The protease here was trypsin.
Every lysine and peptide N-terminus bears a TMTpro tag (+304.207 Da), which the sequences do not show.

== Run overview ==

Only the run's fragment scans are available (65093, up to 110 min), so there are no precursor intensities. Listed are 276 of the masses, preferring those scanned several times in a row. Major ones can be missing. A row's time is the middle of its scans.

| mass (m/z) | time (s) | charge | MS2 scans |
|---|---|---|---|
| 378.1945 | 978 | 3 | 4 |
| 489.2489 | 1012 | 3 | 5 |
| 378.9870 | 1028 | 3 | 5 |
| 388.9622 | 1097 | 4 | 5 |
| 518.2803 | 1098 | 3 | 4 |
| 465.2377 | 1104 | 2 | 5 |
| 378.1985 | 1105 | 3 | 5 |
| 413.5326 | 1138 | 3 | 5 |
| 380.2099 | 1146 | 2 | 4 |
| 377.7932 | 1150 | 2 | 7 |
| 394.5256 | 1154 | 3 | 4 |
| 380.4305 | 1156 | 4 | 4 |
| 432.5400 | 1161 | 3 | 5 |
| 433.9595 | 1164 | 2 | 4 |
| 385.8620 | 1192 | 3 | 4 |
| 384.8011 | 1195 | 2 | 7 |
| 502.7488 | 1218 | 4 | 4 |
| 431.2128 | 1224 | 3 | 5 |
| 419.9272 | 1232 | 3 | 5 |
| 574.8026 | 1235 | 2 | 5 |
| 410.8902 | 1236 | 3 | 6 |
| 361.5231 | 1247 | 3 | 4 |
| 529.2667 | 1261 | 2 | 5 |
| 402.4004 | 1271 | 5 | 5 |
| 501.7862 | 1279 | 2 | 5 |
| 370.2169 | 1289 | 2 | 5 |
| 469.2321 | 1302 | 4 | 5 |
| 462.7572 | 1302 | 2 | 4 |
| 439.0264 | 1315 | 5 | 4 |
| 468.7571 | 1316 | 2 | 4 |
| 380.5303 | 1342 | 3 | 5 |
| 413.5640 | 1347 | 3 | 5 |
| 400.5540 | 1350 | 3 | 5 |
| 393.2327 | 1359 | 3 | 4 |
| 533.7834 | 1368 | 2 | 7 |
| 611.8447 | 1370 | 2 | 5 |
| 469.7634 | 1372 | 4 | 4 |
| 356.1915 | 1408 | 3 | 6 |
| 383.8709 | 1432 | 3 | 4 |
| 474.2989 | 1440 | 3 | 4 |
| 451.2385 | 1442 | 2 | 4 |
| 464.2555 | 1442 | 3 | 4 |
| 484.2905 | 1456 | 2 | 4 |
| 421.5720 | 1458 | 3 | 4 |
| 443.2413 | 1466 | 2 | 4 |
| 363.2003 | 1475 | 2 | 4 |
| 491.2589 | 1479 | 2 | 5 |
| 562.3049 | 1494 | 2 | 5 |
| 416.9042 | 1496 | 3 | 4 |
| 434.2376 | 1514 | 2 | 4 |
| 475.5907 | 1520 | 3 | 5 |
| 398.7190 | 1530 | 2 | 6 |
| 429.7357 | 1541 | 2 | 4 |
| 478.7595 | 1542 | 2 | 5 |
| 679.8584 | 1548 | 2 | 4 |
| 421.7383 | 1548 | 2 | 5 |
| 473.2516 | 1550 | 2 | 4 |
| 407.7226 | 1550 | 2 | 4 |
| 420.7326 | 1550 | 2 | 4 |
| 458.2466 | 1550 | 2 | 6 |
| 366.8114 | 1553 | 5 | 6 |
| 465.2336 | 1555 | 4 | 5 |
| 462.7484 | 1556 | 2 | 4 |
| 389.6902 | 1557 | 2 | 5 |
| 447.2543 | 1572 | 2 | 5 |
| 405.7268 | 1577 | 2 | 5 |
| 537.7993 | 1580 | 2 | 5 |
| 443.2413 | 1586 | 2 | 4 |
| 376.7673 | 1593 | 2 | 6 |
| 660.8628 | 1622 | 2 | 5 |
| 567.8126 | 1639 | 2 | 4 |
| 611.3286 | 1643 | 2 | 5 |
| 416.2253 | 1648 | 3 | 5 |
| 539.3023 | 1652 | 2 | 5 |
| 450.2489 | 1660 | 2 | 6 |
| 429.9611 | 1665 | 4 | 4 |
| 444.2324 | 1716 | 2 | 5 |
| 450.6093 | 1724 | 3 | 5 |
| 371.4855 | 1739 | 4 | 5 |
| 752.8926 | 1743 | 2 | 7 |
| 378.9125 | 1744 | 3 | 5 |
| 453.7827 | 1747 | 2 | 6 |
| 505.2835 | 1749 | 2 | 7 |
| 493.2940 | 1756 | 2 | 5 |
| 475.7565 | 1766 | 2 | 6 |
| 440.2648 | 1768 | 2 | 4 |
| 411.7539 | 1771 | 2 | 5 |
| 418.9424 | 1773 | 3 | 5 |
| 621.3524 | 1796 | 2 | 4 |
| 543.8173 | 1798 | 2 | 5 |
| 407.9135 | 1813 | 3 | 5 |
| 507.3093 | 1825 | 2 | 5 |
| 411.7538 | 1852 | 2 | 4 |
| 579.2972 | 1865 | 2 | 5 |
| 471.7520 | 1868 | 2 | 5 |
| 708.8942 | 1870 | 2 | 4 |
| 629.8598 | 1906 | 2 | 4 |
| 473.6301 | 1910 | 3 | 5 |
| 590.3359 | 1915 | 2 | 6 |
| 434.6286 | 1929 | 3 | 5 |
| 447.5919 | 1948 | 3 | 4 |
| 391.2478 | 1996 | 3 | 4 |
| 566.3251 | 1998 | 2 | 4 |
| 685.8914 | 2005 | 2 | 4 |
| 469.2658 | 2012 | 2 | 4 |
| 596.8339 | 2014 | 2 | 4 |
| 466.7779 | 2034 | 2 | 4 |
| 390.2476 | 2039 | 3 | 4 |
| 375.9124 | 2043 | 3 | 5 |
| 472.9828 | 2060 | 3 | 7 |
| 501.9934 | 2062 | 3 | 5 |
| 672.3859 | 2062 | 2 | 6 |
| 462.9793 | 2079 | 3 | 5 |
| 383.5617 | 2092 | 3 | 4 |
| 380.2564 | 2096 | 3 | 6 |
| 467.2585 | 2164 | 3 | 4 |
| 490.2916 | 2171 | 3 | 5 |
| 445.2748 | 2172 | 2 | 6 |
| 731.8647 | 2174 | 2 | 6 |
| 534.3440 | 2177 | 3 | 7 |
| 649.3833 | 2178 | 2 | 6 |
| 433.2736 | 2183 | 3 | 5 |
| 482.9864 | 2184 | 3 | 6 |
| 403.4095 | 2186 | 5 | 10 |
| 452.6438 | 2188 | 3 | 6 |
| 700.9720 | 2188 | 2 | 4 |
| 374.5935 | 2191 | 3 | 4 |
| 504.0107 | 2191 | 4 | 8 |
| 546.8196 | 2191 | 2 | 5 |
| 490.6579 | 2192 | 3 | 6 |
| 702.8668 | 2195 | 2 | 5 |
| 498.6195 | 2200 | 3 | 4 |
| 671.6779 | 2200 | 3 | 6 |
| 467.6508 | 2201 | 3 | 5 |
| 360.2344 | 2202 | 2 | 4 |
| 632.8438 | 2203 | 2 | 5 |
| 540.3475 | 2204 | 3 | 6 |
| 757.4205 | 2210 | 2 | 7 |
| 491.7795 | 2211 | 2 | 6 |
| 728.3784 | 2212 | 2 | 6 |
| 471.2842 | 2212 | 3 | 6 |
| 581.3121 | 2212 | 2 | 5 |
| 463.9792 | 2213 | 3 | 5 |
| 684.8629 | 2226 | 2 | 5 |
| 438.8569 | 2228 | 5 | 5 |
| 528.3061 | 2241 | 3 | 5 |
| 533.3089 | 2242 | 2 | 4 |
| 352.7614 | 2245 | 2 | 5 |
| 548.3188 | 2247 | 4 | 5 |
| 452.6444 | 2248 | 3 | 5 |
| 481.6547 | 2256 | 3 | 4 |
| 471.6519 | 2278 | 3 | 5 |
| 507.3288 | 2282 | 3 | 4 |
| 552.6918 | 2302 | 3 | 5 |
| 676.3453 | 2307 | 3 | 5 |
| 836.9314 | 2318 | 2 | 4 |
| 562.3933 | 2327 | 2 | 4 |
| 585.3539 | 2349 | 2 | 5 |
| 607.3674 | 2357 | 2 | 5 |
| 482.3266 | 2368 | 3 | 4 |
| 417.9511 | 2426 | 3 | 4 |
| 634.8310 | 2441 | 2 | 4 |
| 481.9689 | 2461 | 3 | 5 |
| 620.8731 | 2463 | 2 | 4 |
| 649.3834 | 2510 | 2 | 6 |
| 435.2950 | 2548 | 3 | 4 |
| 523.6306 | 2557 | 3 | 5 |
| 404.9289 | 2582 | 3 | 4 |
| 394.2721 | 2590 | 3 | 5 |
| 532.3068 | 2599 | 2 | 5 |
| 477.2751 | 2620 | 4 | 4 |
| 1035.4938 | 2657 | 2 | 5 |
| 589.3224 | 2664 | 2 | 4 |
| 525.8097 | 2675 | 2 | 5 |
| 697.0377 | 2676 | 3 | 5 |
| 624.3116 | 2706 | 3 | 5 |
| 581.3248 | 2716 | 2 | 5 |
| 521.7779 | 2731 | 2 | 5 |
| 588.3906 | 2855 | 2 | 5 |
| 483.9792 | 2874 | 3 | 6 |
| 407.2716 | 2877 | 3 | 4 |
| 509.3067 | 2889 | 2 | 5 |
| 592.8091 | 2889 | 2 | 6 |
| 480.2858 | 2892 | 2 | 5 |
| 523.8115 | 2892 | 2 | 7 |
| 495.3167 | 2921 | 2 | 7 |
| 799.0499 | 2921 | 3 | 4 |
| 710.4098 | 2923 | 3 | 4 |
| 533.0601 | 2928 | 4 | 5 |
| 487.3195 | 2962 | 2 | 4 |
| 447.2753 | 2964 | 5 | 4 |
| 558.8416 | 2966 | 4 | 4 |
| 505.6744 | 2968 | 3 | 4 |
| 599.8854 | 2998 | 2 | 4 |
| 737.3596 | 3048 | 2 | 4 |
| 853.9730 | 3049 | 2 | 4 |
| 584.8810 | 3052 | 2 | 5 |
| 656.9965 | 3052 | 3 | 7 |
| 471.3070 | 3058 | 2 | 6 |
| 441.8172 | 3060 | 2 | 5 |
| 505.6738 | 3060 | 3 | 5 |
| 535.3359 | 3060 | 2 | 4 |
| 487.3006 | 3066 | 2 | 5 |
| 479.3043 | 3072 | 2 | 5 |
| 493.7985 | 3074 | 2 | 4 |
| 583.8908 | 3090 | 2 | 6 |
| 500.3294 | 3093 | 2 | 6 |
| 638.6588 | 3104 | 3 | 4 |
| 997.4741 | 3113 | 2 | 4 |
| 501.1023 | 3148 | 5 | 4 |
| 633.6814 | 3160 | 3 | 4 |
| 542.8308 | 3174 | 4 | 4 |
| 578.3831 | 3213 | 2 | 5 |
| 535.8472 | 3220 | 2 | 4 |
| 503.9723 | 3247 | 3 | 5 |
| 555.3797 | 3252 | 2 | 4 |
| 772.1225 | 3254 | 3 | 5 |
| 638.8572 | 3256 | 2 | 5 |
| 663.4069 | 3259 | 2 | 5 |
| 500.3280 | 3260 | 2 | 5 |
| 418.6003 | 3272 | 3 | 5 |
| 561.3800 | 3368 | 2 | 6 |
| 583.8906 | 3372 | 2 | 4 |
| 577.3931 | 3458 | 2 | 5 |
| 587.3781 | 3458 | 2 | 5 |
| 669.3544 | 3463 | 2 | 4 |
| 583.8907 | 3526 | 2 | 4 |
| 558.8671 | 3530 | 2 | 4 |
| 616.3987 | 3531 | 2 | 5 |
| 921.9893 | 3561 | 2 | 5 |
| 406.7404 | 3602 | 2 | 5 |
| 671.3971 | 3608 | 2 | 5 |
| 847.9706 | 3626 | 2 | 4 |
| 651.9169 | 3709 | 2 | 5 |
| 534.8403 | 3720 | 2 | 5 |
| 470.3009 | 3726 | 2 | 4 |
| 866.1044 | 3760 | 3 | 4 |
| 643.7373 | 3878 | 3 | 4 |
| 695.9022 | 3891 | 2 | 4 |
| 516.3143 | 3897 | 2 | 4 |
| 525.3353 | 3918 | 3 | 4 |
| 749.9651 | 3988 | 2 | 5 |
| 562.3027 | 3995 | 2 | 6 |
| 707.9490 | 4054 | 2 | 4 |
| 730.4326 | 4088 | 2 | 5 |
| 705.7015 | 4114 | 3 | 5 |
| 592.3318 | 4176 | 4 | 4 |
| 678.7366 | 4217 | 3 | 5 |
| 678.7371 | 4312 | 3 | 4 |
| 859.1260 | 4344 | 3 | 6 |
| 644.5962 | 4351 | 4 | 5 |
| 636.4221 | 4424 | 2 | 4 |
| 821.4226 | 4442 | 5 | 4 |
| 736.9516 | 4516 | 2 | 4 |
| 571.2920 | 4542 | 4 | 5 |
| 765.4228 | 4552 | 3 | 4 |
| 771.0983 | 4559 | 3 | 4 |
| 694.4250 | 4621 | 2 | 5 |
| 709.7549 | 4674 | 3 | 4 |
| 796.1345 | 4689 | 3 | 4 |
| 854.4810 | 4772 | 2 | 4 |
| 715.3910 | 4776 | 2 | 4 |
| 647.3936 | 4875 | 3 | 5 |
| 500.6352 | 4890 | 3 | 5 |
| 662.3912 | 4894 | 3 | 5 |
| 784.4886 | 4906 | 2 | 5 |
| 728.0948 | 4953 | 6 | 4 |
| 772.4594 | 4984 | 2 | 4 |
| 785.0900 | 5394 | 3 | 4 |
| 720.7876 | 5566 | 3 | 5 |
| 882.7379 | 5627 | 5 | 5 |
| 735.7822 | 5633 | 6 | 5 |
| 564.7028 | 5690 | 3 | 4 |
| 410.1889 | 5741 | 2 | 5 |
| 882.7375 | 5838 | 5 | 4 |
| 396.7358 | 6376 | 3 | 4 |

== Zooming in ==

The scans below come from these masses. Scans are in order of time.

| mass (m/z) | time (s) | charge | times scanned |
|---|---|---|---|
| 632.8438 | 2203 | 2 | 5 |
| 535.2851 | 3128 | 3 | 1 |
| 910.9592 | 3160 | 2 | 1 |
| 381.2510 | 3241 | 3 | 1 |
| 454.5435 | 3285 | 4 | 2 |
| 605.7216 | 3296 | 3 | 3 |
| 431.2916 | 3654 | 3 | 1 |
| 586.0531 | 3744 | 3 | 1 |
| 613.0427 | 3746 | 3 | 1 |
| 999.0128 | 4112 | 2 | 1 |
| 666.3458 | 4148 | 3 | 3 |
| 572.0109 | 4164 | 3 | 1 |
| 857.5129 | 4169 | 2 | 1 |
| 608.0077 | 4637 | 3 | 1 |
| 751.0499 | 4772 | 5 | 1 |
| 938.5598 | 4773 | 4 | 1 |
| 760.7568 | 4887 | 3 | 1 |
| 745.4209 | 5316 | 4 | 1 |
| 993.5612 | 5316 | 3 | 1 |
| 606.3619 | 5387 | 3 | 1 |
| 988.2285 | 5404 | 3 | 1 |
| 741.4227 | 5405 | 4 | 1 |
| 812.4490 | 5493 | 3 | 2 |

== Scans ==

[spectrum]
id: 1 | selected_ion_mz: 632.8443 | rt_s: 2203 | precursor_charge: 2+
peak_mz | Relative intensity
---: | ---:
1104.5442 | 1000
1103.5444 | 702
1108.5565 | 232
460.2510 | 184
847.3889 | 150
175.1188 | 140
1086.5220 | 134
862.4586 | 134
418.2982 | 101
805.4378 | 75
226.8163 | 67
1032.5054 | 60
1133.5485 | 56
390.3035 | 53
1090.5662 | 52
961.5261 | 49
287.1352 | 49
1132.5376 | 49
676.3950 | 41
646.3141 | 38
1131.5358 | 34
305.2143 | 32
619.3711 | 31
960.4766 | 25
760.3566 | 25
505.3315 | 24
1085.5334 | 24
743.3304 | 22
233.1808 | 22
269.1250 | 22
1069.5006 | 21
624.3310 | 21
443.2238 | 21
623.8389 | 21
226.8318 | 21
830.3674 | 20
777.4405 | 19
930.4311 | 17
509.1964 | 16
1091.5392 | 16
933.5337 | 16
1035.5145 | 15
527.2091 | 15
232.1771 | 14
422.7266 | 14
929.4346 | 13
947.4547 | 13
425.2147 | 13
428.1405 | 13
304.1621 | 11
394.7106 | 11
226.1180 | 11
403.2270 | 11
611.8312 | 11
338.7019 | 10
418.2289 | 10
Candidate: ISNGEGVER, probability 99%
Peak annotations:
175.1188 y1
287.1352 y2-NH3
304.1621 y2
305.2143 intact tag
390.3035 a1
403.2270 y3
418.2982 b1
443.2238 y4-NH3
460.2510 y4
505.3315 b2
619.3711 b3
623.8389 precursor-H2O^2+
624.3310 precursor-NH3^2+
646.3141 y6
676.3950 b4
743.3304 y7-NH3
760.3566 y7
777.4405 a5
805.4378 b5
830.3674 y8-NH3
847.3889 y8
862.4586 b6
933.5337 a7
961.5261 b7
1090.5662 b8

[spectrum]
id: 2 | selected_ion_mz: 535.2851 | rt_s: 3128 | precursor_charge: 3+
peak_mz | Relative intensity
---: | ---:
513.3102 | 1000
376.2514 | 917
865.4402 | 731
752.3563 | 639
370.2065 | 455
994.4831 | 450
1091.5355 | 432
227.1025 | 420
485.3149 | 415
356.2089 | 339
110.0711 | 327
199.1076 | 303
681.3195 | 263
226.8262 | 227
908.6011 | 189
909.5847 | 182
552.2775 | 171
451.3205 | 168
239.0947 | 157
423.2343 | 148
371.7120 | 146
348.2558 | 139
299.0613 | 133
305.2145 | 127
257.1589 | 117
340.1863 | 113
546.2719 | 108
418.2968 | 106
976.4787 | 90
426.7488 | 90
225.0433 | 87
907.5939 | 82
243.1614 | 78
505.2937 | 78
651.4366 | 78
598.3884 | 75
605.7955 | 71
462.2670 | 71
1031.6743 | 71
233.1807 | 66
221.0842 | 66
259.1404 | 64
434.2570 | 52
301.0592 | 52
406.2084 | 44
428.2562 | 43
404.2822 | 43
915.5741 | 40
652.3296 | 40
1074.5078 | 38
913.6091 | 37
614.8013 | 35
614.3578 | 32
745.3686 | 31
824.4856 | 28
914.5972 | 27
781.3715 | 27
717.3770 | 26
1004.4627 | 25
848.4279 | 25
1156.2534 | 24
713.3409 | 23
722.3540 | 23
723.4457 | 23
Candidate: AHPQ[Deamidated]LAEEFTR, probability 99%
Peak annotations:
110.0711 Imm-H
199.1076 internal PQ[Deamidated]-CO
227.1025 internal PQ[Deamidated]
257.1589 b2^2+
259.1404 y2-NH3
305.2145 intact tag
340.1863 internal PQ[Deamidated]L
348.2558 a1
370.2065 b4^2+
376.2514 b1
406.2084 y3-NH3
423.2343 y3
426.7488 b5^2+
462.2670 b6^2+
485.3149 a2
513.3102 b2
546.2719 y9^2+
552.2775 y4
605.7955 y10-H2O^2+
614.8013 y10^2+
681.3195 y5
752.3563 y6
865.4402 y7
976.4787 y8-H2O
994.4831 y8
1074.5078 y9-NH3
1091.5355 y9

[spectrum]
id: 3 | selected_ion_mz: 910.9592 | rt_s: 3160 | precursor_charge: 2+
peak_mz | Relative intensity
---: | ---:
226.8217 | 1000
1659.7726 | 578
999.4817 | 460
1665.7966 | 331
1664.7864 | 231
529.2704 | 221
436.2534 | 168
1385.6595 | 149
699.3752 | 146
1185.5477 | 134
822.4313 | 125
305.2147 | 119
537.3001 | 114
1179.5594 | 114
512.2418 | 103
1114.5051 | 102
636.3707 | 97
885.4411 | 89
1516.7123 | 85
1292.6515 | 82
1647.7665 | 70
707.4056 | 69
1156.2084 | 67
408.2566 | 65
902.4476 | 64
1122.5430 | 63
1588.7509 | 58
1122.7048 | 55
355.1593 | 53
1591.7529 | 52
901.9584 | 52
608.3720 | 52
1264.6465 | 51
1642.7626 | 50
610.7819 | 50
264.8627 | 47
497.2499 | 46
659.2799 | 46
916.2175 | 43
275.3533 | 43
Candidate: MTVADNGEGIPAADR, probability 99%
Peak annotations:
305.2147 intact tag
355.1593 internal PAAD
408.2566 a1
436.2534 b1
512.2418 y5-NH3
529.2704 y5
537.3001 b2
608.3720 a3
636.3707 b3
699.3752 y7
707.4056 b4
822.4313 b5
885.4411 y9
901.9584 precursor-H2O^2+
902.4476 precursor-NH3^2+
999.4817 y10
1114.5051 y11
1122.5430 b8
1179.5594 b9
1185.5477 y12
1264.6465 a10
1292.6515 b10
1385.6595 y14

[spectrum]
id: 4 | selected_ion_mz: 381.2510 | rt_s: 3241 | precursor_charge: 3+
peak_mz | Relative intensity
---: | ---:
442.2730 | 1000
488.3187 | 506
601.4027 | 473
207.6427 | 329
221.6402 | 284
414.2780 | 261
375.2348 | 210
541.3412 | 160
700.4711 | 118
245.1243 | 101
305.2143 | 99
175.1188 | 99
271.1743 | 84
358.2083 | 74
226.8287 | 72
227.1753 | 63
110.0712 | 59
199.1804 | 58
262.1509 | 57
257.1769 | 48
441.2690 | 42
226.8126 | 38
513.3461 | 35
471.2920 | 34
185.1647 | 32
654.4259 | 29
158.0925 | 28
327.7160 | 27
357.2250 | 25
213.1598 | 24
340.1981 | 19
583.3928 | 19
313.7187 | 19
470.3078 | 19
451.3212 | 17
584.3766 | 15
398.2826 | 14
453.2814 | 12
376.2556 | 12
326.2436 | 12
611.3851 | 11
Candidate: HVLLLSR, probability 99%
Peak annotations:
110.0712 Imm-H
158.0925 y1-NH3
175.1188 y1
185.1647 internal VL-CO
199.1804 internal LL-CO
213.1598 internal VL
221.6402 b1^2+
227.1753 internal LL
245.1243 y2-NH3
262.1509 y2
271.1743 b2^2+
305.2143 intact tag
326.2436 internal VLL
327.7160 b3^2+
357.2250 y3-H2O
358.2083 y3-NH3
375.2348 y3
414.2780 a1
442.2730 b1
470.3078 y4-H2O
471.2920 y4-NH3
488.3187 y4
513.3461 a2
541.3412 b2
583.3928 y5-H2O
584.3766 y5-NH3
601.4027 y5
654.4259 b3
700.4711 y6

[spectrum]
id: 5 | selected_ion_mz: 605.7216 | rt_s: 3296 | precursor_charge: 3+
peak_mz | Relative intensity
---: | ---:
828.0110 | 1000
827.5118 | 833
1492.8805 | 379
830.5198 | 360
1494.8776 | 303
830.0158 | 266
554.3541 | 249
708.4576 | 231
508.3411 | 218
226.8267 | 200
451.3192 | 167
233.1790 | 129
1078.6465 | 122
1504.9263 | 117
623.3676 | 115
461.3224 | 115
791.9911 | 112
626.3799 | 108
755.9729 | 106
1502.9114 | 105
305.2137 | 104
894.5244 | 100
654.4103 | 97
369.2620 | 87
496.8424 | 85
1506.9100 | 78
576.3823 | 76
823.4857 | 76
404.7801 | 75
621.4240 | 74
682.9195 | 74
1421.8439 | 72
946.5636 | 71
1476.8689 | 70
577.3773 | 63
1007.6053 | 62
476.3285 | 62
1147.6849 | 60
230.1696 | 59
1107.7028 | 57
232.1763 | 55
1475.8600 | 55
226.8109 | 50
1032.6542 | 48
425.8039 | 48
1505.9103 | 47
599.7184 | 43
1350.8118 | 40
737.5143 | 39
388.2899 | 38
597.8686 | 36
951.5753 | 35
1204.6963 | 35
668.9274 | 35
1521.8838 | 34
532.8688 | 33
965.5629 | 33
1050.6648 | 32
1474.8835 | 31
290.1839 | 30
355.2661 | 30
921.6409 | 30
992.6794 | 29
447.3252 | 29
Candidate: KALADSGLK, probability 99%
Peak annotations:
305.2137 intact tag
369.2620 b1^2+
404.7801 b2^2+
451.3192 y1
461.3224 b3^2+
496.8424 b4^2+
554.3541 b5^2+
597.8686 b6^2+
599.7184 precursor-H2O^3+
621.4240 y3
626.3799 b7^2+
682.9195 b8^2+
708.4576 y4
737.5143 b1
823.4857 y5
894.5244 y6
921.6409 b3
992.6794 b4
1007.6053 y7
1078.6465 y8
1107.7028 b5

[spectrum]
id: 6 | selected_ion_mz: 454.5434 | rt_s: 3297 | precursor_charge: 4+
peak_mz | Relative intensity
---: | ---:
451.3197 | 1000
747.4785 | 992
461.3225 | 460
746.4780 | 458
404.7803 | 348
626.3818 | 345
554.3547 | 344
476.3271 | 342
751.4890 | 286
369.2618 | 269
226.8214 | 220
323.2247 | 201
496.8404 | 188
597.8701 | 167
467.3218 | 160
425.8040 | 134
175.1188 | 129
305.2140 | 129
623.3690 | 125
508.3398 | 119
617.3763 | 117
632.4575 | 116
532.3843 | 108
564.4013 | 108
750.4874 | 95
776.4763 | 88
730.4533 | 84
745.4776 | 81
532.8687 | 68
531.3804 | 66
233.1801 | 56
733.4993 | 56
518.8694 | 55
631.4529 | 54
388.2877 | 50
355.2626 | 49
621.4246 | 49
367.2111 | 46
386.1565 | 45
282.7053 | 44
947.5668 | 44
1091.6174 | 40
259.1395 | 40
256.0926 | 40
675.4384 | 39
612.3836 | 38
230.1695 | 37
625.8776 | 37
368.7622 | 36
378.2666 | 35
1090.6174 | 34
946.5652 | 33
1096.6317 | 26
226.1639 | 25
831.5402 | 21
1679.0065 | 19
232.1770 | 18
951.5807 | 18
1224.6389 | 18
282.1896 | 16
The same neutral mass as scan 5, in a different charge state and at about the same time. Shared peaks include that scan's b2^2+, b3^2+, b4^2+, b5^2+, b6^2+, b7^2+, y1 and y3.
Candidate: KALADSGLK, probability 99%
Peak annotations:
226.1639 y1^2+
282.7053 y2^2+
305.2140 intact tag
369.2618 b1^2+
404.7803 b2^2+
451.3197 y1
461.3225 b3^2+
496.8404 b4^2+
554.3547 b5^2+
564.4013 y2
597.8701 b6^2+
617.3763 b7-H2O^2+
621.4246 y3
626.3818 b7^2+

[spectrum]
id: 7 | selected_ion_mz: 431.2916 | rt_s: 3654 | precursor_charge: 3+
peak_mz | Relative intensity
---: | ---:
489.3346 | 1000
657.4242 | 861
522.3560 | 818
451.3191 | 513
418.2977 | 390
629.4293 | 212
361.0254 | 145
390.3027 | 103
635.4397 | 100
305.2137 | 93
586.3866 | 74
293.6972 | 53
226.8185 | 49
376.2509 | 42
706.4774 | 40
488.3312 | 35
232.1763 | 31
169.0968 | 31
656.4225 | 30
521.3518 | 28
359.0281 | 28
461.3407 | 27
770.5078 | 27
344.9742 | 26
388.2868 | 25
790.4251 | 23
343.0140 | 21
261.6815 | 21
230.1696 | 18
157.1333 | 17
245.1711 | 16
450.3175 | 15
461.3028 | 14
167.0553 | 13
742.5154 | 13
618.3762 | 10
Candidate: IAPAIAK, probability 95%
Peak annotations:
169.0968 internal AP
261.6815 y2^2+
305.2137 intact tag
390.3027 a1
418.2977 b1
451.3191 y1
461.3407 a2
489.3346 b2
522.3560 y2
586.3866 b3
629.4293 a4
635.4397 y3
657.4242 b4
706.4774 y4
742.5154 a5
770.5078 b5

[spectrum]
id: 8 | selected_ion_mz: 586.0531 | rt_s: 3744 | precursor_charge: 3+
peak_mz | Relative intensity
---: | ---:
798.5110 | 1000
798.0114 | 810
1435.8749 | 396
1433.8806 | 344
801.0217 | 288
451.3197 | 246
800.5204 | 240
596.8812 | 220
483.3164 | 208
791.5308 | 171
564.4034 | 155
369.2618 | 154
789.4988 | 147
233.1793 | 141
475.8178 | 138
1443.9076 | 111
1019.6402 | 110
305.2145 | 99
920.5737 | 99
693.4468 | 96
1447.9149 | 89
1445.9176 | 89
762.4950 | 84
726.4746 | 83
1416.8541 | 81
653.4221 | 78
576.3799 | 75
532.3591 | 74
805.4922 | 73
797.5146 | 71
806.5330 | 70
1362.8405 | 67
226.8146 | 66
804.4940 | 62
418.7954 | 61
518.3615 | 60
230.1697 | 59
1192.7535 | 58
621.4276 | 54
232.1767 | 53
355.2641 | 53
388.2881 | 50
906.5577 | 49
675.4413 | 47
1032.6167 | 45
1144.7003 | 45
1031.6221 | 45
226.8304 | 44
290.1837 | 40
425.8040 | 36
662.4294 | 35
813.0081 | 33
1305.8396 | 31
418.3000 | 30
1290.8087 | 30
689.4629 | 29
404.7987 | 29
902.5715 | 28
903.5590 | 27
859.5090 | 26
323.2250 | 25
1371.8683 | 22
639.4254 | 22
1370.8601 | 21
Candidate: KVNLELK, probability 99%
Peak annotations:
305.2145 intact tag
369.2618 b1^2+
418.7954 b2^2+
451.3197 y1
475.8178 b3^2+
532.3591 b4^2+
564.4034 y2
596.8812 b5^2+
653.4221 b6^2+
675.4413 y3-H2O
693.4468 y3
789.4988 y4-NH3
806.5330 y4
920.5737 y5
1019.6402 y6
1192.7535 b5
1305.8396 b6

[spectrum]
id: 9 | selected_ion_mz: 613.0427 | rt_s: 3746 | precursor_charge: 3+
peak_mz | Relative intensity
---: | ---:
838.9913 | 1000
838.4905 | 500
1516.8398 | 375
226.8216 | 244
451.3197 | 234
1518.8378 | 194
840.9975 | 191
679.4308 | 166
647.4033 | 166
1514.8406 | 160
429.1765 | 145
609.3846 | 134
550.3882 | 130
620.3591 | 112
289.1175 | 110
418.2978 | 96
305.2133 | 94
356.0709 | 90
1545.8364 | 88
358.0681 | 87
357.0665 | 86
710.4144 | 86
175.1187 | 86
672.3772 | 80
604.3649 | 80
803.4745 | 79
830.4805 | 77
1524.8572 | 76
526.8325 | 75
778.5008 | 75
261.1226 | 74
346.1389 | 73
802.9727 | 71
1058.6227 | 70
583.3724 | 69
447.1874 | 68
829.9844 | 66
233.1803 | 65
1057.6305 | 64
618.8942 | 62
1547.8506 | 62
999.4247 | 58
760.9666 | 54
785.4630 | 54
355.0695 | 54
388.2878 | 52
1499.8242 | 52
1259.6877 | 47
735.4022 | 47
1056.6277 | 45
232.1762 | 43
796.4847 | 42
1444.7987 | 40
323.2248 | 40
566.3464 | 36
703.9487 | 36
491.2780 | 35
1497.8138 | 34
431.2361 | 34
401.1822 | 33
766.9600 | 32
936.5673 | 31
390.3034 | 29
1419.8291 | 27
Candidate: ISDKLAGINAAR, probability 99%
Peak annotations:
175.1187 y1
305.2133 intact tag
390.3034 a1
418.2978 b1
431.2361 y4
526.8325 b4^2+
583.3724 b5^2+
609.3846 y9^2+
618.8942 b6^2+
620.3591 b3
647.4033 b7^2+
672.3772 y7
703.9487 b8^2+
710.4144 y11^2+
760.9666 b9^2+
785.4630 y8
796.4847 b10^2+
1419.8291 y11

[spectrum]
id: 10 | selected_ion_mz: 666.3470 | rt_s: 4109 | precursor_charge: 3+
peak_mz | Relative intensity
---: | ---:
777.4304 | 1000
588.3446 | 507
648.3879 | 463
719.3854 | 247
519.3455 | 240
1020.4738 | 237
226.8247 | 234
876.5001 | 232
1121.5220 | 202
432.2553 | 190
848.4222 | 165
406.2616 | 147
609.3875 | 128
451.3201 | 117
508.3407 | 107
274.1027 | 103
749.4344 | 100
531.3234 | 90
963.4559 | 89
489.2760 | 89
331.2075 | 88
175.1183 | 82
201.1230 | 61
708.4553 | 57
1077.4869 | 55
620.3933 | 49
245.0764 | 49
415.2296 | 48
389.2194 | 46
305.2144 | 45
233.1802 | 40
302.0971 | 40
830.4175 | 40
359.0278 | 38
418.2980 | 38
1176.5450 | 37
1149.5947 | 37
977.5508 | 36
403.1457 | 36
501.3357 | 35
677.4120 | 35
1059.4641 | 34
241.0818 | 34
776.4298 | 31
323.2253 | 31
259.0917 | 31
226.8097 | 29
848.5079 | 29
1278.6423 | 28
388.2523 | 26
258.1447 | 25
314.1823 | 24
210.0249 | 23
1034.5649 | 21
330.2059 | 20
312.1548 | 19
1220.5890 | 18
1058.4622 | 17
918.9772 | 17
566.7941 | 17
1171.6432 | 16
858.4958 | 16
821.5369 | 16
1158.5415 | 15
Candidate: TLEEVTGDQ[Deamidated]MGVTGVR, probability 99%
Peak annotations:
175.1183 y1
201.1230 internal VT
241.0818 internal EE-H2O
245.0764 internal DQ[Deamidated]
258.1447 internal VTG
259.0917 internal EE
274.1027 internal TGD
302.0971 internal GDQ[Deamidated]
305.2144 intact tag
314.1823 y3-NH3
331.2075 y3
403.1457 internal TGDQ[Deamidated]
406.2616 b1
415.2296 y4-NH3
432.2553 y4
501.3357 b2-H2O
519.3455 b2
531.3234 y5
588.3446 y6
620.3933 a3
648.3879 b3
719.3854 y7
749.4344 a4
777.4304 b4
830.4175 y8-H2O
848.4222 y8
848.5079 a5
876.5001 b5
963.4559 y9
977.5508 b6
1020.4738 y10
1034.5649 b7
1121.5220 y11
1149.5947 b8
1220.5890 y12
1278.6423 b9

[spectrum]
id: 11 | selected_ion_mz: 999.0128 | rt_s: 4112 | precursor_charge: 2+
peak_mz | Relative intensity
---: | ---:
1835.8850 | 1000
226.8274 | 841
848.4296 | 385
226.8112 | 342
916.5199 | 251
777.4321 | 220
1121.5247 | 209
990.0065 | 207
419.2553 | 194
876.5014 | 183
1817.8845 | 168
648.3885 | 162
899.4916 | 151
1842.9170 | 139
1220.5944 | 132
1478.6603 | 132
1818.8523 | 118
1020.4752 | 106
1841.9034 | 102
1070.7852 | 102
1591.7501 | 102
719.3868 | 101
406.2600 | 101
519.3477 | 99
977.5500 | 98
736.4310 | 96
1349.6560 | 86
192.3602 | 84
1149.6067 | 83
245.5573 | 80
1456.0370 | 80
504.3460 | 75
Same neutral mass as scan 10, at another charge and at about the same time. Recurring here: that scan's b5, b6, b8, y7, y8, y10, y11 and y12.
Candidate: TLEEVTGDQ[Deamidated]MGVTGVR, probability 98%
Peak annotations:
406.2600 b1
519.3477 b2
648.3885 b3
719.3868 y7
777.4321 b4
848.4296 y8
876.5014 b5
977.5500 b6
990.0065 precursor-H2O^2+
1020.4752 y10
1121.5247 y11
1149.6067 b8
1220.5944 y12
1349.6560 y13
1478.6603 y14
1591.7501 y15

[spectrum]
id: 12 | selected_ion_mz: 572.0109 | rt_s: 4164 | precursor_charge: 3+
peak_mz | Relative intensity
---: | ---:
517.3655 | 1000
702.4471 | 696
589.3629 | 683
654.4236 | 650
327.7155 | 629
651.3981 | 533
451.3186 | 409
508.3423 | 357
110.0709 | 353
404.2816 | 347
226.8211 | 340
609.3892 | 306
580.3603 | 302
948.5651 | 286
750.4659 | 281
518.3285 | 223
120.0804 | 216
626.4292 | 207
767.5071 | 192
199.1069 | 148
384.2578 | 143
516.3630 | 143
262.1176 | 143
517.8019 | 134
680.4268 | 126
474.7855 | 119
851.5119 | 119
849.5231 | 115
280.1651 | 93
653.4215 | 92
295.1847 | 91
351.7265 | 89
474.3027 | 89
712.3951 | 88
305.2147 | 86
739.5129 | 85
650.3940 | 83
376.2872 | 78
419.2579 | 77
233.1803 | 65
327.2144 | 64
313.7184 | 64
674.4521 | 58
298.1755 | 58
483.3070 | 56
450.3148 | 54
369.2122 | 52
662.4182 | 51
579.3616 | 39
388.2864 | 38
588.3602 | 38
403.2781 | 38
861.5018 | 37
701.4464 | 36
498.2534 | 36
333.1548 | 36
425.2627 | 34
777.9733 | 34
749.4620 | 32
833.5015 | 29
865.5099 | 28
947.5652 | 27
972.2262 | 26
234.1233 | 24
Candidate: NVAIFNAATGK, probability 99%
Peak annotations:
120.0804 Imm-F
305.2147 intact tag
333.1548 internal FNA
419.2579 b1
451.3186 y1
508.3423 y2
518.3285 b2
589.3629 b3
609.3892 y3
662.4182 y4-H2O
674.4521 a4
680.4268 y4
702.4471 b4
849.5231 b5
865.5099 y6

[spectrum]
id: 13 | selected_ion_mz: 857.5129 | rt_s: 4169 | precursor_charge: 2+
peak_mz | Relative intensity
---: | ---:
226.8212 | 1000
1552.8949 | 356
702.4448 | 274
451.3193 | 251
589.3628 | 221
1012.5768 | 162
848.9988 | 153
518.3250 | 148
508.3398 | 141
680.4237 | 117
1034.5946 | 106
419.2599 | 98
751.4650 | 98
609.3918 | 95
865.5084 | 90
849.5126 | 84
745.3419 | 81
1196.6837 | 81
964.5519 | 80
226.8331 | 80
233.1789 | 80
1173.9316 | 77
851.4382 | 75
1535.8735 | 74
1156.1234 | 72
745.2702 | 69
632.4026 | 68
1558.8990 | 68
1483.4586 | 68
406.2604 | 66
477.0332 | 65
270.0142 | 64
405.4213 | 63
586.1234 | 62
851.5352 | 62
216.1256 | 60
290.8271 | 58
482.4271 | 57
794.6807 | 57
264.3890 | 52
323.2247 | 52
Same neutral mass as scan 12, in a different charge state and at about the same time. Shared peaks include scan 12's b3, b4, b5, y1, y2, y3, y4 and y6.
Candidate: NVAIFNAATGK, probability 99%
Peak annotations:
419.2599 b1
451.3193 y1
508.3398 y2
518.3250 b2
589.3628 b3
609.3918 y3
680.4237 y4
702.4448 b4
751.4650 y5
848.9988 precursor-NH3^2+
849.5126 b5
865.5084 y6
1012.5768 y7
1034.5946 b7
1196.6837 y9

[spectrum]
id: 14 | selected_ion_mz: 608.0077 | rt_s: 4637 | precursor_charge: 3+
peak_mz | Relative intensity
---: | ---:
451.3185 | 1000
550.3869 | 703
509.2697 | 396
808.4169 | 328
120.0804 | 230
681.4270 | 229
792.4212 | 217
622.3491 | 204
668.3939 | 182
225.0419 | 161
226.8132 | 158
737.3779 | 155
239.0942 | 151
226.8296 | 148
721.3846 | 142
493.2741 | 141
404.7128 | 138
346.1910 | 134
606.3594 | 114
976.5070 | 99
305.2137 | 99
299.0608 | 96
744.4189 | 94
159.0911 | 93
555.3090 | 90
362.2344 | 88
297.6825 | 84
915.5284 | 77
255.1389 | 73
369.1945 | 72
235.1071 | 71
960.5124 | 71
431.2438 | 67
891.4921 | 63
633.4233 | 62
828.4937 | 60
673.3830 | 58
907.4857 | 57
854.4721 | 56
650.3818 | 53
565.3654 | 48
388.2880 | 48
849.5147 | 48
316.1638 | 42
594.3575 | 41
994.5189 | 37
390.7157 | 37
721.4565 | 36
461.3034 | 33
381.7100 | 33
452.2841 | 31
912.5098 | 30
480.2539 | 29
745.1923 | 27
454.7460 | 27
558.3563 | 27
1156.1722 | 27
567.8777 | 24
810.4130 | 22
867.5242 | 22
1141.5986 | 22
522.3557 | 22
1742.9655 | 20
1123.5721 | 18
Candidate: GM[Oxidation]IN[Deamidated]AVSFMVK, probability 99%
Peak annotations:
120.0804 Imm-F
235.1071 internal SF
305.2137 intact tag
362.2344 b1
451.3185 y1
509.2697 b2
550.3869 y2
558.3563 b3-CH4SO
594.3575 a3
622.3491 b3
673.3830 b4-CH4SO
681.4270 y3
737.3779 b4
744.4189 b5-CH4SO
808.4169 b5
828.4937 y4
907.4857 b6
915.5284 y5
976.5070 b7-H2O
994.5189 b7
1123.5721 b8-H2O

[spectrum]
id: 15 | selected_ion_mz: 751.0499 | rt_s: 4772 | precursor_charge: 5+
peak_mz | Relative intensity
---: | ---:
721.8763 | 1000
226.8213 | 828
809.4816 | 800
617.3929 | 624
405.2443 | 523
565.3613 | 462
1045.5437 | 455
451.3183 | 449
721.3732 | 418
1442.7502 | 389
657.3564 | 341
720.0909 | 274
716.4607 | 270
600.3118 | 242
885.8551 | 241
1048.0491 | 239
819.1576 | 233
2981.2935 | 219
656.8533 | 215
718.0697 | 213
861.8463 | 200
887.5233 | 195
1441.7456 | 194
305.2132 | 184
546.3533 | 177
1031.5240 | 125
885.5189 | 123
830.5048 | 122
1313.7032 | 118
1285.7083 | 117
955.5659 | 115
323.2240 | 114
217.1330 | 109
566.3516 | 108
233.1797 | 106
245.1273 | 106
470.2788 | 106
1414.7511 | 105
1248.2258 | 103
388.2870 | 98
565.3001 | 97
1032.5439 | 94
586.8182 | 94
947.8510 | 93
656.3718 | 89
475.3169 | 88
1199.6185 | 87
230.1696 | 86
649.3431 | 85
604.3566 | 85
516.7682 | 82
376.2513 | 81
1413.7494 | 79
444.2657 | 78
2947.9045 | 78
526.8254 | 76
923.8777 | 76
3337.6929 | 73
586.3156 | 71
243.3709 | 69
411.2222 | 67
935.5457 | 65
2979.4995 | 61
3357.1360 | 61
Candidate: AVAAVNGPIAQALIGKDAKDQAGIDK, probability 50% or AVAAVNGPIAQAILGKDAKDQAGIDK, probability 50%
Peak annotations (top candidate):
305.2132 intact tag
376.2513 b1
451.3183 y1
475.3169 b2
546.3533 b3
566.3516 y2
617.3929 b4
716.4607 b5
720.0909 y12^3+
819.1576 y15^3+
830.5048 b6
861.8463 y16^3+
885.5189 y17^3+
885.8551 y17^3+ M+1
887.5233 b7
935.5457 y6
955.5659 y19^3+
Probable co-eluting peptide: MREFYPALEPFNK/3 at m/z 750.75, with y2 565.3613, y4 809.4816, b5 1031.5240, b7 1199.6185, b9 1441.7456

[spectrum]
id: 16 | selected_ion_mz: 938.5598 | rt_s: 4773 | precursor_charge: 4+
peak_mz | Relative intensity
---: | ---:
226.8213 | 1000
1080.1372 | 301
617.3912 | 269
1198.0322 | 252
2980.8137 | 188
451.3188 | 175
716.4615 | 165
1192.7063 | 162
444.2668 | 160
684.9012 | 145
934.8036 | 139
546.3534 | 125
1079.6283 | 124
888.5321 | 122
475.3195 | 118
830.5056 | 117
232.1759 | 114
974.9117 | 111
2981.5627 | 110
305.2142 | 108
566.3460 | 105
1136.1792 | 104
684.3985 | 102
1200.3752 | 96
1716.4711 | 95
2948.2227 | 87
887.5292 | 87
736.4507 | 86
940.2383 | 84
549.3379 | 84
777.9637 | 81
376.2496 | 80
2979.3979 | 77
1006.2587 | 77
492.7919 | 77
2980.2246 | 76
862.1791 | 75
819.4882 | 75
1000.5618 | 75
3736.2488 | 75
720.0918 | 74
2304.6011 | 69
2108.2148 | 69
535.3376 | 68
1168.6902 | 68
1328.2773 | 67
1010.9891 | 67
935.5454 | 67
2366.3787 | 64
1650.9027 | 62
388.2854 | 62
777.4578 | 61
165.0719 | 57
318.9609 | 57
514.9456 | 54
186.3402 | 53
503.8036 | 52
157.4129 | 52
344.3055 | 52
Candidate: AVAAVNGPIAQALIGKDAKDQAGIDK, probability 50% or AVAAVNGPIAQAILGKDAKDQAGIDK, probability 50%
Peak annotations (top candidate):
305.2142 intact tag
376.2496 b1
451.3188 y1
475.3195 b2
546.3534 b3
566.3460 y2
617.3912 b4
716.4615 b5
720.0918 y12^3+
736.4507 y4
777.4578 y9^2+
777.9637 y9^2+ M+1
830.5056 b6
887.5292 b7
935.5454 y6
1079.6283 y12^2+
1080.1372 y12^2+ M+1
1136.1792 y13^2+
1168.6902 b10
1192.7063 y14^2+

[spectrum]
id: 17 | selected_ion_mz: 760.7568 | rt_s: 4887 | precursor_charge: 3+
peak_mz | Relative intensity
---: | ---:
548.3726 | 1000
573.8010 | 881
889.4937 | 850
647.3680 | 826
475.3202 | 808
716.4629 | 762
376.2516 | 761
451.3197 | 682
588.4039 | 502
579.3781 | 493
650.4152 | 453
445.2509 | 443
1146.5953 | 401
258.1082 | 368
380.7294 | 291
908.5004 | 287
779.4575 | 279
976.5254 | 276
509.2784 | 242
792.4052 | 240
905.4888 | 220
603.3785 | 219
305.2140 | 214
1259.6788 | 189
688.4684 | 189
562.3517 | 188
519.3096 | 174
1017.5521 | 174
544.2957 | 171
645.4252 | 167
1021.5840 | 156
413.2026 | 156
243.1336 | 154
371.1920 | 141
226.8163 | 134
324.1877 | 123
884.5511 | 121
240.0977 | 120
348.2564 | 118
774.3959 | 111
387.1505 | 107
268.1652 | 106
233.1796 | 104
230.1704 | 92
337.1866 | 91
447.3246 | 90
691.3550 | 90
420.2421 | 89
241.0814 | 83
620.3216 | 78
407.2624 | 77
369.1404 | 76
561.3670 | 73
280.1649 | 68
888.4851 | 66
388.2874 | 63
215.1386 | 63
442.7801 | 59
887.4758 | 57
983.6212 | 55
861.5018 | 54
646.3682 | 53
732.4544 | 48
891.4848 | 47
Candidate: DVQLEQELLEEAQK, probability 99%
Peak annotations:
305.2140 intact tag
369.1404 internal EQE-H2O
371.1920 internal QLE
387.1505 internal EQE
420.2421 b1
451.3197 y1
519.3096 b2
561.3670 y2-H2O
562.3517 y2-NH3
579.3781 y2
647.3680 b3
650.4152 y3
779.4575 y4
861.5018 a5
889.4937 b5
908.5004 y5
1017.5521 b6
1021.5840 y6
1146.5953 b7
1259.6788 b8

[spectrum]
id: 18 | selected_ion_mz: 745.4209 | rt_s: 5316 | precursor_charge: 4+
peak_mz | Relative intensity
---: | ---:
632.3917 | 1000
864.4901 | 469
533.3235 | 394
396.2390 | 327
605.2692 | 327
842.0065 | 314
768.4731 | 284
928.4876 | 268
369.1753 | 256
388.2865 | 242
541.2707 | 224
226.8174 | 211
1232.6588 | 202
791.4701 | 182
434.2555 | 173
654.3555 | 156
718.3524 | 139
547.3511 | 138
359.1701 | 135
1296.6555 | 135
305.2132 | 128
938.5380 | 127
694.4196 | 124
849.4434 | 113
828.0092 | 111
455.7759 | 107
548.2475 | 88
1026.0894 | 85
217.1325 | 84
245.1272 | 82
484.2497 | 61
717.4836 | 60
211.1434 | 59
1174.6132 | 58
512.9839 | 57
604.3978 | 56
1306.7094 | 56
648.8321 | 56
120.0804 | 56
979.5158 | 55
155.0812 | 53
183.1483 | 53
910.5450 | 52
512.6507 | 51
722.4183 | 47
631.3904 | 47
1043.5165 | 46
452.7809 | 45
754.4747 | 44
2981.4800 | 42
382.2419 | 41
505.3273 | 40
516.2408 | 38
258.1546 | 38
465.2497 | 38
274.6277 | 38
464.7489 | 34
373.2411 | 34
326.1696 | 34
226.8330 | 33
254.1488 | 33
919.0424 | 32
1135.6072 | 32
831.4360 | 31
Candidate: EVVLPFNKFPGVDPLLGPEM[Oxidation]R, probability 99%
Peak annotations:
120.0804 Imm-F
155.0812 internal PG
183.1483 internal LP-CO
211.1434 internal LP
217.1325 internal PF-CO
245.1272 internal PF
254.1488 internal PGV
258.1546 y2-CH4SO
274.6277 y4^2+
305.2132 intact tag
326.1696 internal DPL
359.1701 internal PFN
369.1753 internal PGVD
434.2555 b1
464.7489 y8^2+
465.2497 y8^2+ M+1
484.2497 y4-CH4SO
505.3273 a2
533.3235 b2
541.2707 y5-CH4SO
547.3511 internal NK
548.2475 y4
604.3978 a3
605.2692 y5
632.3917 b3
648.8321 y12^2+
654.3555 y6-CH4SO
694.4196 internal FNK
718.3524 y6
768.4731 b8^2+
791.4701 internal PFNK
831.4360 y7
842.0065 b9^2+
864.4901 y8-CH4SO
919.0424 b11^2+
928.4876 y8
938.5380 internal PFNKF
979.5158 y9-CH4SO
1026.0894 b13^2+
1043.5165 y9
1135.6072 y11-CH4SO
1232.6588 y12-CH4SO
1296.6555 y12

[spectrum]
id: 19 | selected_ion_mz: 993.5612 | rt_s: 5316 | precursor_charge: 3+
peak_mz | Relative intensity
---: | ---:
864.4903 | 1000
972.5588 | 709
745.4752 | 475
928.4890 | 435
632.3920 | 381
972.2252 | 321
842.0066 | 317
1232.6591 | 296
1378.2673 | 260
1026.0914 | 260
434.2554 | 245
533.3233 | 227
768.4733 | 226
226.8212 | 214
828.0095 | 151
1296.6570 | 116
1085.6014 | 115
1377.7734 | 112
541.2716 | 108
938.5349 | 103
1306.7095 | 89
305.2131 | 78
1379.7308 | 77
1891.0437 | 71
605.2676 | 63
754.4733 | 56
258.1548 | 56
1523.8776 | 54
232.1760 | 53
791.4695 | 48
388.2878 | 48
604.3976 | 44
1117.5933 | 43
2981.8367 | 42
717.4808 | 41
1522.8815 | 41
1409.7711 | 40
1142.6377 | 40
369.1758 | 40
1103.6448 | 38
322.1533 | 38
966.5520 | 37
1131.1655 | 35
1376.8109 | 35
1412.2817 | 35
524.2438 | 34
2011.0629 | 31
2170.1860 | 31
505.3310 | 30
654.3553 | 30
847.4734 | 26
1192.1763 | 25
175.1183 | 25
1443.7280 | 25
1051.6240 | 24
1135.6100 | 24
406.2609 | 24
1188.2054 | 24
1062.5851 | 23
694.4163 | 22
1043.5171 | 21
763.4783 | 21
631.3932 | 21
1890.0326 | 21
The same neutral mass as scan 18, in a different charge state and at about the same time. Shared peaks include scan 18's b3, b8^2+, b9^2+, b13^2+, y5, y8, y9 and y12.
Candidate: EVVLPFNKFPGVDPLLGPEM[Oxidation]R, probability 99%
Peak annotations:
175.1183 y1
258.1548 y2-CH4SO
305.2131 intact tag
322.1533 y2
369.1758 internal PGVD
406.2609 a1
434.2554 b1
505.3310 a2
533.3233 b2
541.2716 y5-CH4SO
604.3976 a3
605.2676 y5
632.3920 b3
654.3553 y6-CH4SO
694.4163 internal FNK
717.4808 a4
745.4752 b4
768.4733 b8^2+
791.4695 internal PFNK
842.0066 b9^2+
864.4903 y8-CH4SO
928.4890 y8
938.5349 internal PFNKF
972.2252 precursor-CH4SO^3+
972.5588 precursor-CH4SO^3+ M+1
1026.0914 b13^2+
1043.5171 y9
1085.6014 y17-CH4SO^2+
1103.6448 b7
1117.5933 y17^2+
1131.1655 b15^2+
1135.6100 y11-CH4SO
1232.6591 y12-CH4SO
1296.6570 y12
1379.7308 y13-CH4SO
1443.7280 y13
2170.1860 y17-CH4SO

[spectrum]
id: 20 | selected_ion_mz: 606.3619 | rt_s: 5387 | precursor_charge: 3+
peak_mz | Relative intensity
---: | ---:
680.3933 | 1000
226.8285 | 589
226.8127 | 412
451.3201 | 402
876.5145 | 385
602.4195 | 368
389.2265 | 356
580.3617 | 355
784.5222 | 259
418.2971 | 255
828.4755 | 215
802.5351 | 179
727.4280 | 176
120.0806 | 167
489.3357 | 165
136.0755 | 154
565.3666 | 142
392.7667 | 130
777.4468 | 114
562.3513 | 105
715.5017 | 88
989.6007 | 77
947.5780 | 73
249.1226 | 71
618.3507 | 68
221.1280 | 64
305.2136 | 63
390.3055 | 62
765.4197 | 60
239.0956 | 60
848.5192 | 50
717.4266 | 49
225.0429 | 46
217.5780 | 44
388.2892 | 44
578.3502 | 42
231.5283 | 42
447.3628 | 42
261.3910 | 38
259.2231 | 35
Candidate: LFDPVLTFEK, probability 99%
Peak annotations:
120.0806 Imm-F
221.1280 internal TF-CO
249.1226 internal TF
305.2136 intact tag
390.3055 a1
418.2971 b1
451.3201 y1
562.3513 y2-H2O
565.3666 b2
580.3617 y2
618.3507 y8-NH3^2+
680.3933 b3
727.4280 y3
777.4468 b4
828.4755 y4
848.5192 a5
876.5145 b5
989.6007 b6

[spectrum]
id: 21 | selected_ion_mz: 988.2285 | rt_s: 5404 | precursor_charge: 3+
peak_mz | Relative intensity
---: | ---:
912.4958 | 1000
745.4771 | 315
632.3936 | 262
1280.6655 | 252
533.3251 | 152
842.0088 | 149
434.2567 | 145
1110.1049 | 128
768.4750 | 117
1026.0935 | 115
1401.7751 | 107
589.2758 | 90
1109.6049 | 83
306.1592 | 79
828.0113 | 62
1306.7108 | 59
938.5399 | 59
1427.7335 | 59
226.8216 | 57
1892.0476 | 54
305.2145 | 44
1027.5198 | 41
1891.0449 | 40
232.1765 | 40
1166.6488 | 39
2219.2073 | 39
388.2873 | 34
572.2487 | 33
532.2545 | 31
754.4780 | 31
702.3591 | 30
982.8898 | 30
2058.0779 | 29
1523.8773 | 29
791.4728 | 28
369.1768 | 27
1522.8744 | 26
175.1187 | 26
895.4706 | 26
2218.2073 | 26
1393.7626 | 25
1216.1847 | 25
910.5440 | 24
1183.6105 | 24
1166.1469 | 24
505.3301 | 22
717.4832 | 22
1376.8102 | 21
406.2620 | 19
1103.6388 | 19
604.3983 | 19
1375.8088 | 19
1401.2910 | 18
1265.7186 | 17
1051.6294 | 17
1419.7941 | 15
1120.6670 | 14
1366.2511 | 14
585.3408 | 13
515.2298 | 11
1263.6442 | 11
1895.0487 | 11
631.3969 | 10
Relative to scan 18, the neutral mass is about 15.99 Da lighter. The peaks in common include scan 18's b1, b2, b3, b8^2+, b9^2+ and b13^2+. Shifted by that mass: scan 18's y4 to 532.2545, y5 to 589.2758, y6 to 702.3591, y8 to 912.4958, y9 to 1027.5198.
Candidate: EVVLPFNKFPGVDPLLGPEMR, probability 99%
Peak annotations:
175.1187 y1
305.2145 intact tag
306.1592 y2
369.1768 internal PGVD
406.2620 a1
434.2567 b1
505.3301 a2
515.2298 y4-NH3
532.2545 y4
533.3251 b2
572.2487 y5-NH3
589.2758 y5
604.3983 a3
632.3936 b3
702.3591 y6
717.4832 a4
745.4771 b4
768.4750 b8^2+
791.4728 internal PFNK
842.0088 b9^2+
895.4706 y8-NH3
912.4958 y8
938.5399 internal PFNKF
1026.0935 b13^2+
1027.5198 y9
1103.6388 b7
1109.6049 y17^2+
1110.1049 y17^2+ M+1
1166.1469 y18^2+
1166.6488 y18^2+ M+1
1183.6105 y11
1263.6442 y12-NH3
1280.6655 y12
1427.7335 y13
2218.2073 y17
2219.2073 y17 M+1

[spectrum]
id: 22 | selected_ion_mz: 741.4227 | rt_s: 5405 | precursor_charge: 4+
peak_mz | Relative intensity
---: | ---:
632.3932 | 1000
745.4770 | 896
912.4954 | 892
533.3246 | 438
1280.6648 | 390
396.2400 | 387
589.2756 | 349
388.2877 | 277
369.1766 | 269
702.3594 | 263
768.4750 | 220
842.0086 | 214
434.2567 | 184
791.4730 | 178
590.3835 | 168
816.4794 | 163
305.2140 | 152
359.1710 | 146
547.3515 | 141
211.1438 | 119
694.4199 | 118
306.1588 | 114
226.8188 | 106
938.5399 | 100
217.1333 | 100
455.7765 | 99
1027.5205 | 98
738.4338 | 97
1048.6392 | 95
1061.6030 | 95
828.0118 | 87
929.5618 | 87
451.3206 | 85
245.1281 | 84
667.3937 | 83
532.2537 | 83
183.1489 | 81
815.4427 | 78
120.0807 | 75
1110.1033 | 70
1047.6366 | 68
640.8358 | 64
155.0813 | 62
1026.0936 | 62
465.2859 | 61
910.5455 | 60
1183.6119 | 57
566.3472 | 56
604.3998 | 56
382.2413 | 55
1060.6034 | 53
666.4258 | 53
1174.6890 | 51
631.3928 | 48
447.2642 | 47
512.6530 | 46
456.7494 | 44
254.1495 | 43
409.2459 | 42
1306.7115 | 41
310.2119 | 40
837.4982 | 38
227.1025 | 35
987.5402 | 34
The same neutral mass as scan 21, at another charge and at about the same time. Recurring here: scan 21's y2, y4, y5, y6, y8, y9, y11 and y12.
Candidate: EVVLPFNKFPGVDPLLGPEMR, probability 99%
Peak annotations:
120.0807 Imm-F
155.0813 internal PG
183.1489 internal LP-CO
211.1438 internal LP
217.1333 internal PF-CO
227.1025 internal PE
245.1281 internal PF
254.1495 internal PGV
305.2140 intact tag
306.1588 y2
310.2119 internal VLP
359.1710 internal PFN
369.1766 internal PGVD
434.2567 b1
456.7494 y8^2+
532.2537 y4
533.3246 b2
547.3515 internal NK
589.2756 y5
604.3998 a3
632.3932 b3
640.8358 y12^2+
694.4199 internal FNK
702.3594 y6
745.4770 b4
768.4750 b8^2+
791.4730 internal PFNK
815.4427 y7
842.0086 b9^2+
912.4954 y8
938.5399 internal PFNKF
987.5402 y15^2+
1026.0936 b13^2+
1027.5205 y9
1183.6119 y11
1280.6648 y12
Probable co-eluting peptide: TLAPEIMIPLVATDK/3 at m/z 740.78, with y1 451.3206, y2 566.3472, b3 590.3835, y3 667.3937, y4 738.4338, b5 816.4794, y5 837.4982, b6 929.5618, y7 1047.6366, b7 1060.6034

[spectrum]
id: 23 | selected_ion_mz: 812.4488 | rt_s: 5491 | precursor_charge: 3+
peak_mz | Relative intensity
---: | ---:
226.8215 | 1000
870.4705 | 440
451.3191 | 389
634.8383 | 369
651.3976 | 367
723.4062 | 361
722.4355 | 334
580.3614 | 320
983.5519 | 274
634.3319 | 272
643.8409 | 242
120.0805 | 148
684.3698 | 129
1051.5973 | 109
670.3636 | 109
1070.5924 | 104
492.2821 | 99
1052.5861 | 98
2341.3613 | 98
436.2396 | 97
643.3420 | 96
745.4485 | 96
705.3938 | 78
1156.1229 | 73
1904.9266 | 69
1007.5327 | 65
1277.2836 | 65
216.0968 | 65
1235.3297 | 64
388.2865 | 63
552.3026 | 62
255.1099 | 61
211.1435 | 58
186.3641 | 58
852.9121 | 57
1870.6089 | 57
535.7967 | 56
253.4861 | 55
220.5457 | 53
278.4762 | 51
Candidate: SMSLFLSNTVSELAAEK, probability 99%
Peak annotations:
120.0805 Imm-F
216.0968 internal NT
451.3191 y1
580.3614 y2
651.3976 y3
705.3938 b4-H2O
722.4355 y4
723.4062 b4
870.4705 b5
983.5519 b6
1051.5973 y7
1052.5861 b7-H2O
1070.5924 b7

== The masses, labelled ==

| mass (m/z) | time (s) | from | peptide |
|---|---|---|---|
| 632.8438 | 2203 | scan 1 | ISNGEGVER |
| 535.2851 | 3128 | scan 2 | AHPQ[Deamidated]LAEEFTR |
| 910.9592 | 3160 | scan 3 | MTVADNGEGIPAADR |
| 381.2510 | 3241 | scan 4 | HVLLLSR |
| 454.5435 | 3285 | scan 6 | KALADSGLK |
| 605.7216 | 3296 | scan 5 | KALADSGLK |
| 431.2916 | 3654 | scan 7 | IAPAIAK |
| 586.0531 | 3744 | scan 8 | KVNLELK |
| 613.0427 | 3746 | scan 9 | ISDKLAGINAAR |
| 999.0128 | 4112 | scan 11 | TLEEVTGDQ[Deamidated]MGVTGVR |
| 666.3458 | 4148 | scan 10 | TLEEVTGDQ[Deamidated]MGVTGVR |
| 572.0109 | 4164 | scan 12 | NVAIFNAATGK |
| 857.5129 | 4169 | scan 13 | NVAIFNAATGK |
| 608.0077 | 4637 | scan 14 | GM[Oxidation]IN[Deamidated]AVSFMVK |
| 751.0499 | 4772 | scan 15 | AVAAVNGPIAQALIGKDAKDQAGIDK (I or L uncertain) |
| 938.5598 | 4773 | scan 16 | AVAAVNGPIAQALIGKDAKDQAGIDK (I or L uncertain) |
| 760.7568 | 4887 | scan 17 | DVQLEQELLEEAQK |
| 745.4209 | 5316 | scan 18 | EVVLPFNKFPGVDPLLGPEM[Oxidation]R |
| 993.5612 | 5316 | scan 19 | EVVLPFNKFPGVDPLLGPEM[Oxidation]R |
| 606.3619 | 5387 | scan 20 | LFDPVLTFEK |
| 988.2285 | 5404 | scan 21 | EVVLPFNKFPGVDPLLGPEMR |
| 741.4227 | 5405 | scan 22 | EVVLPFNKFPGVDPLLGPEMR |
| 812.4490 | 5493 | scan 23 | SMSLFLSNTVSELAAEK |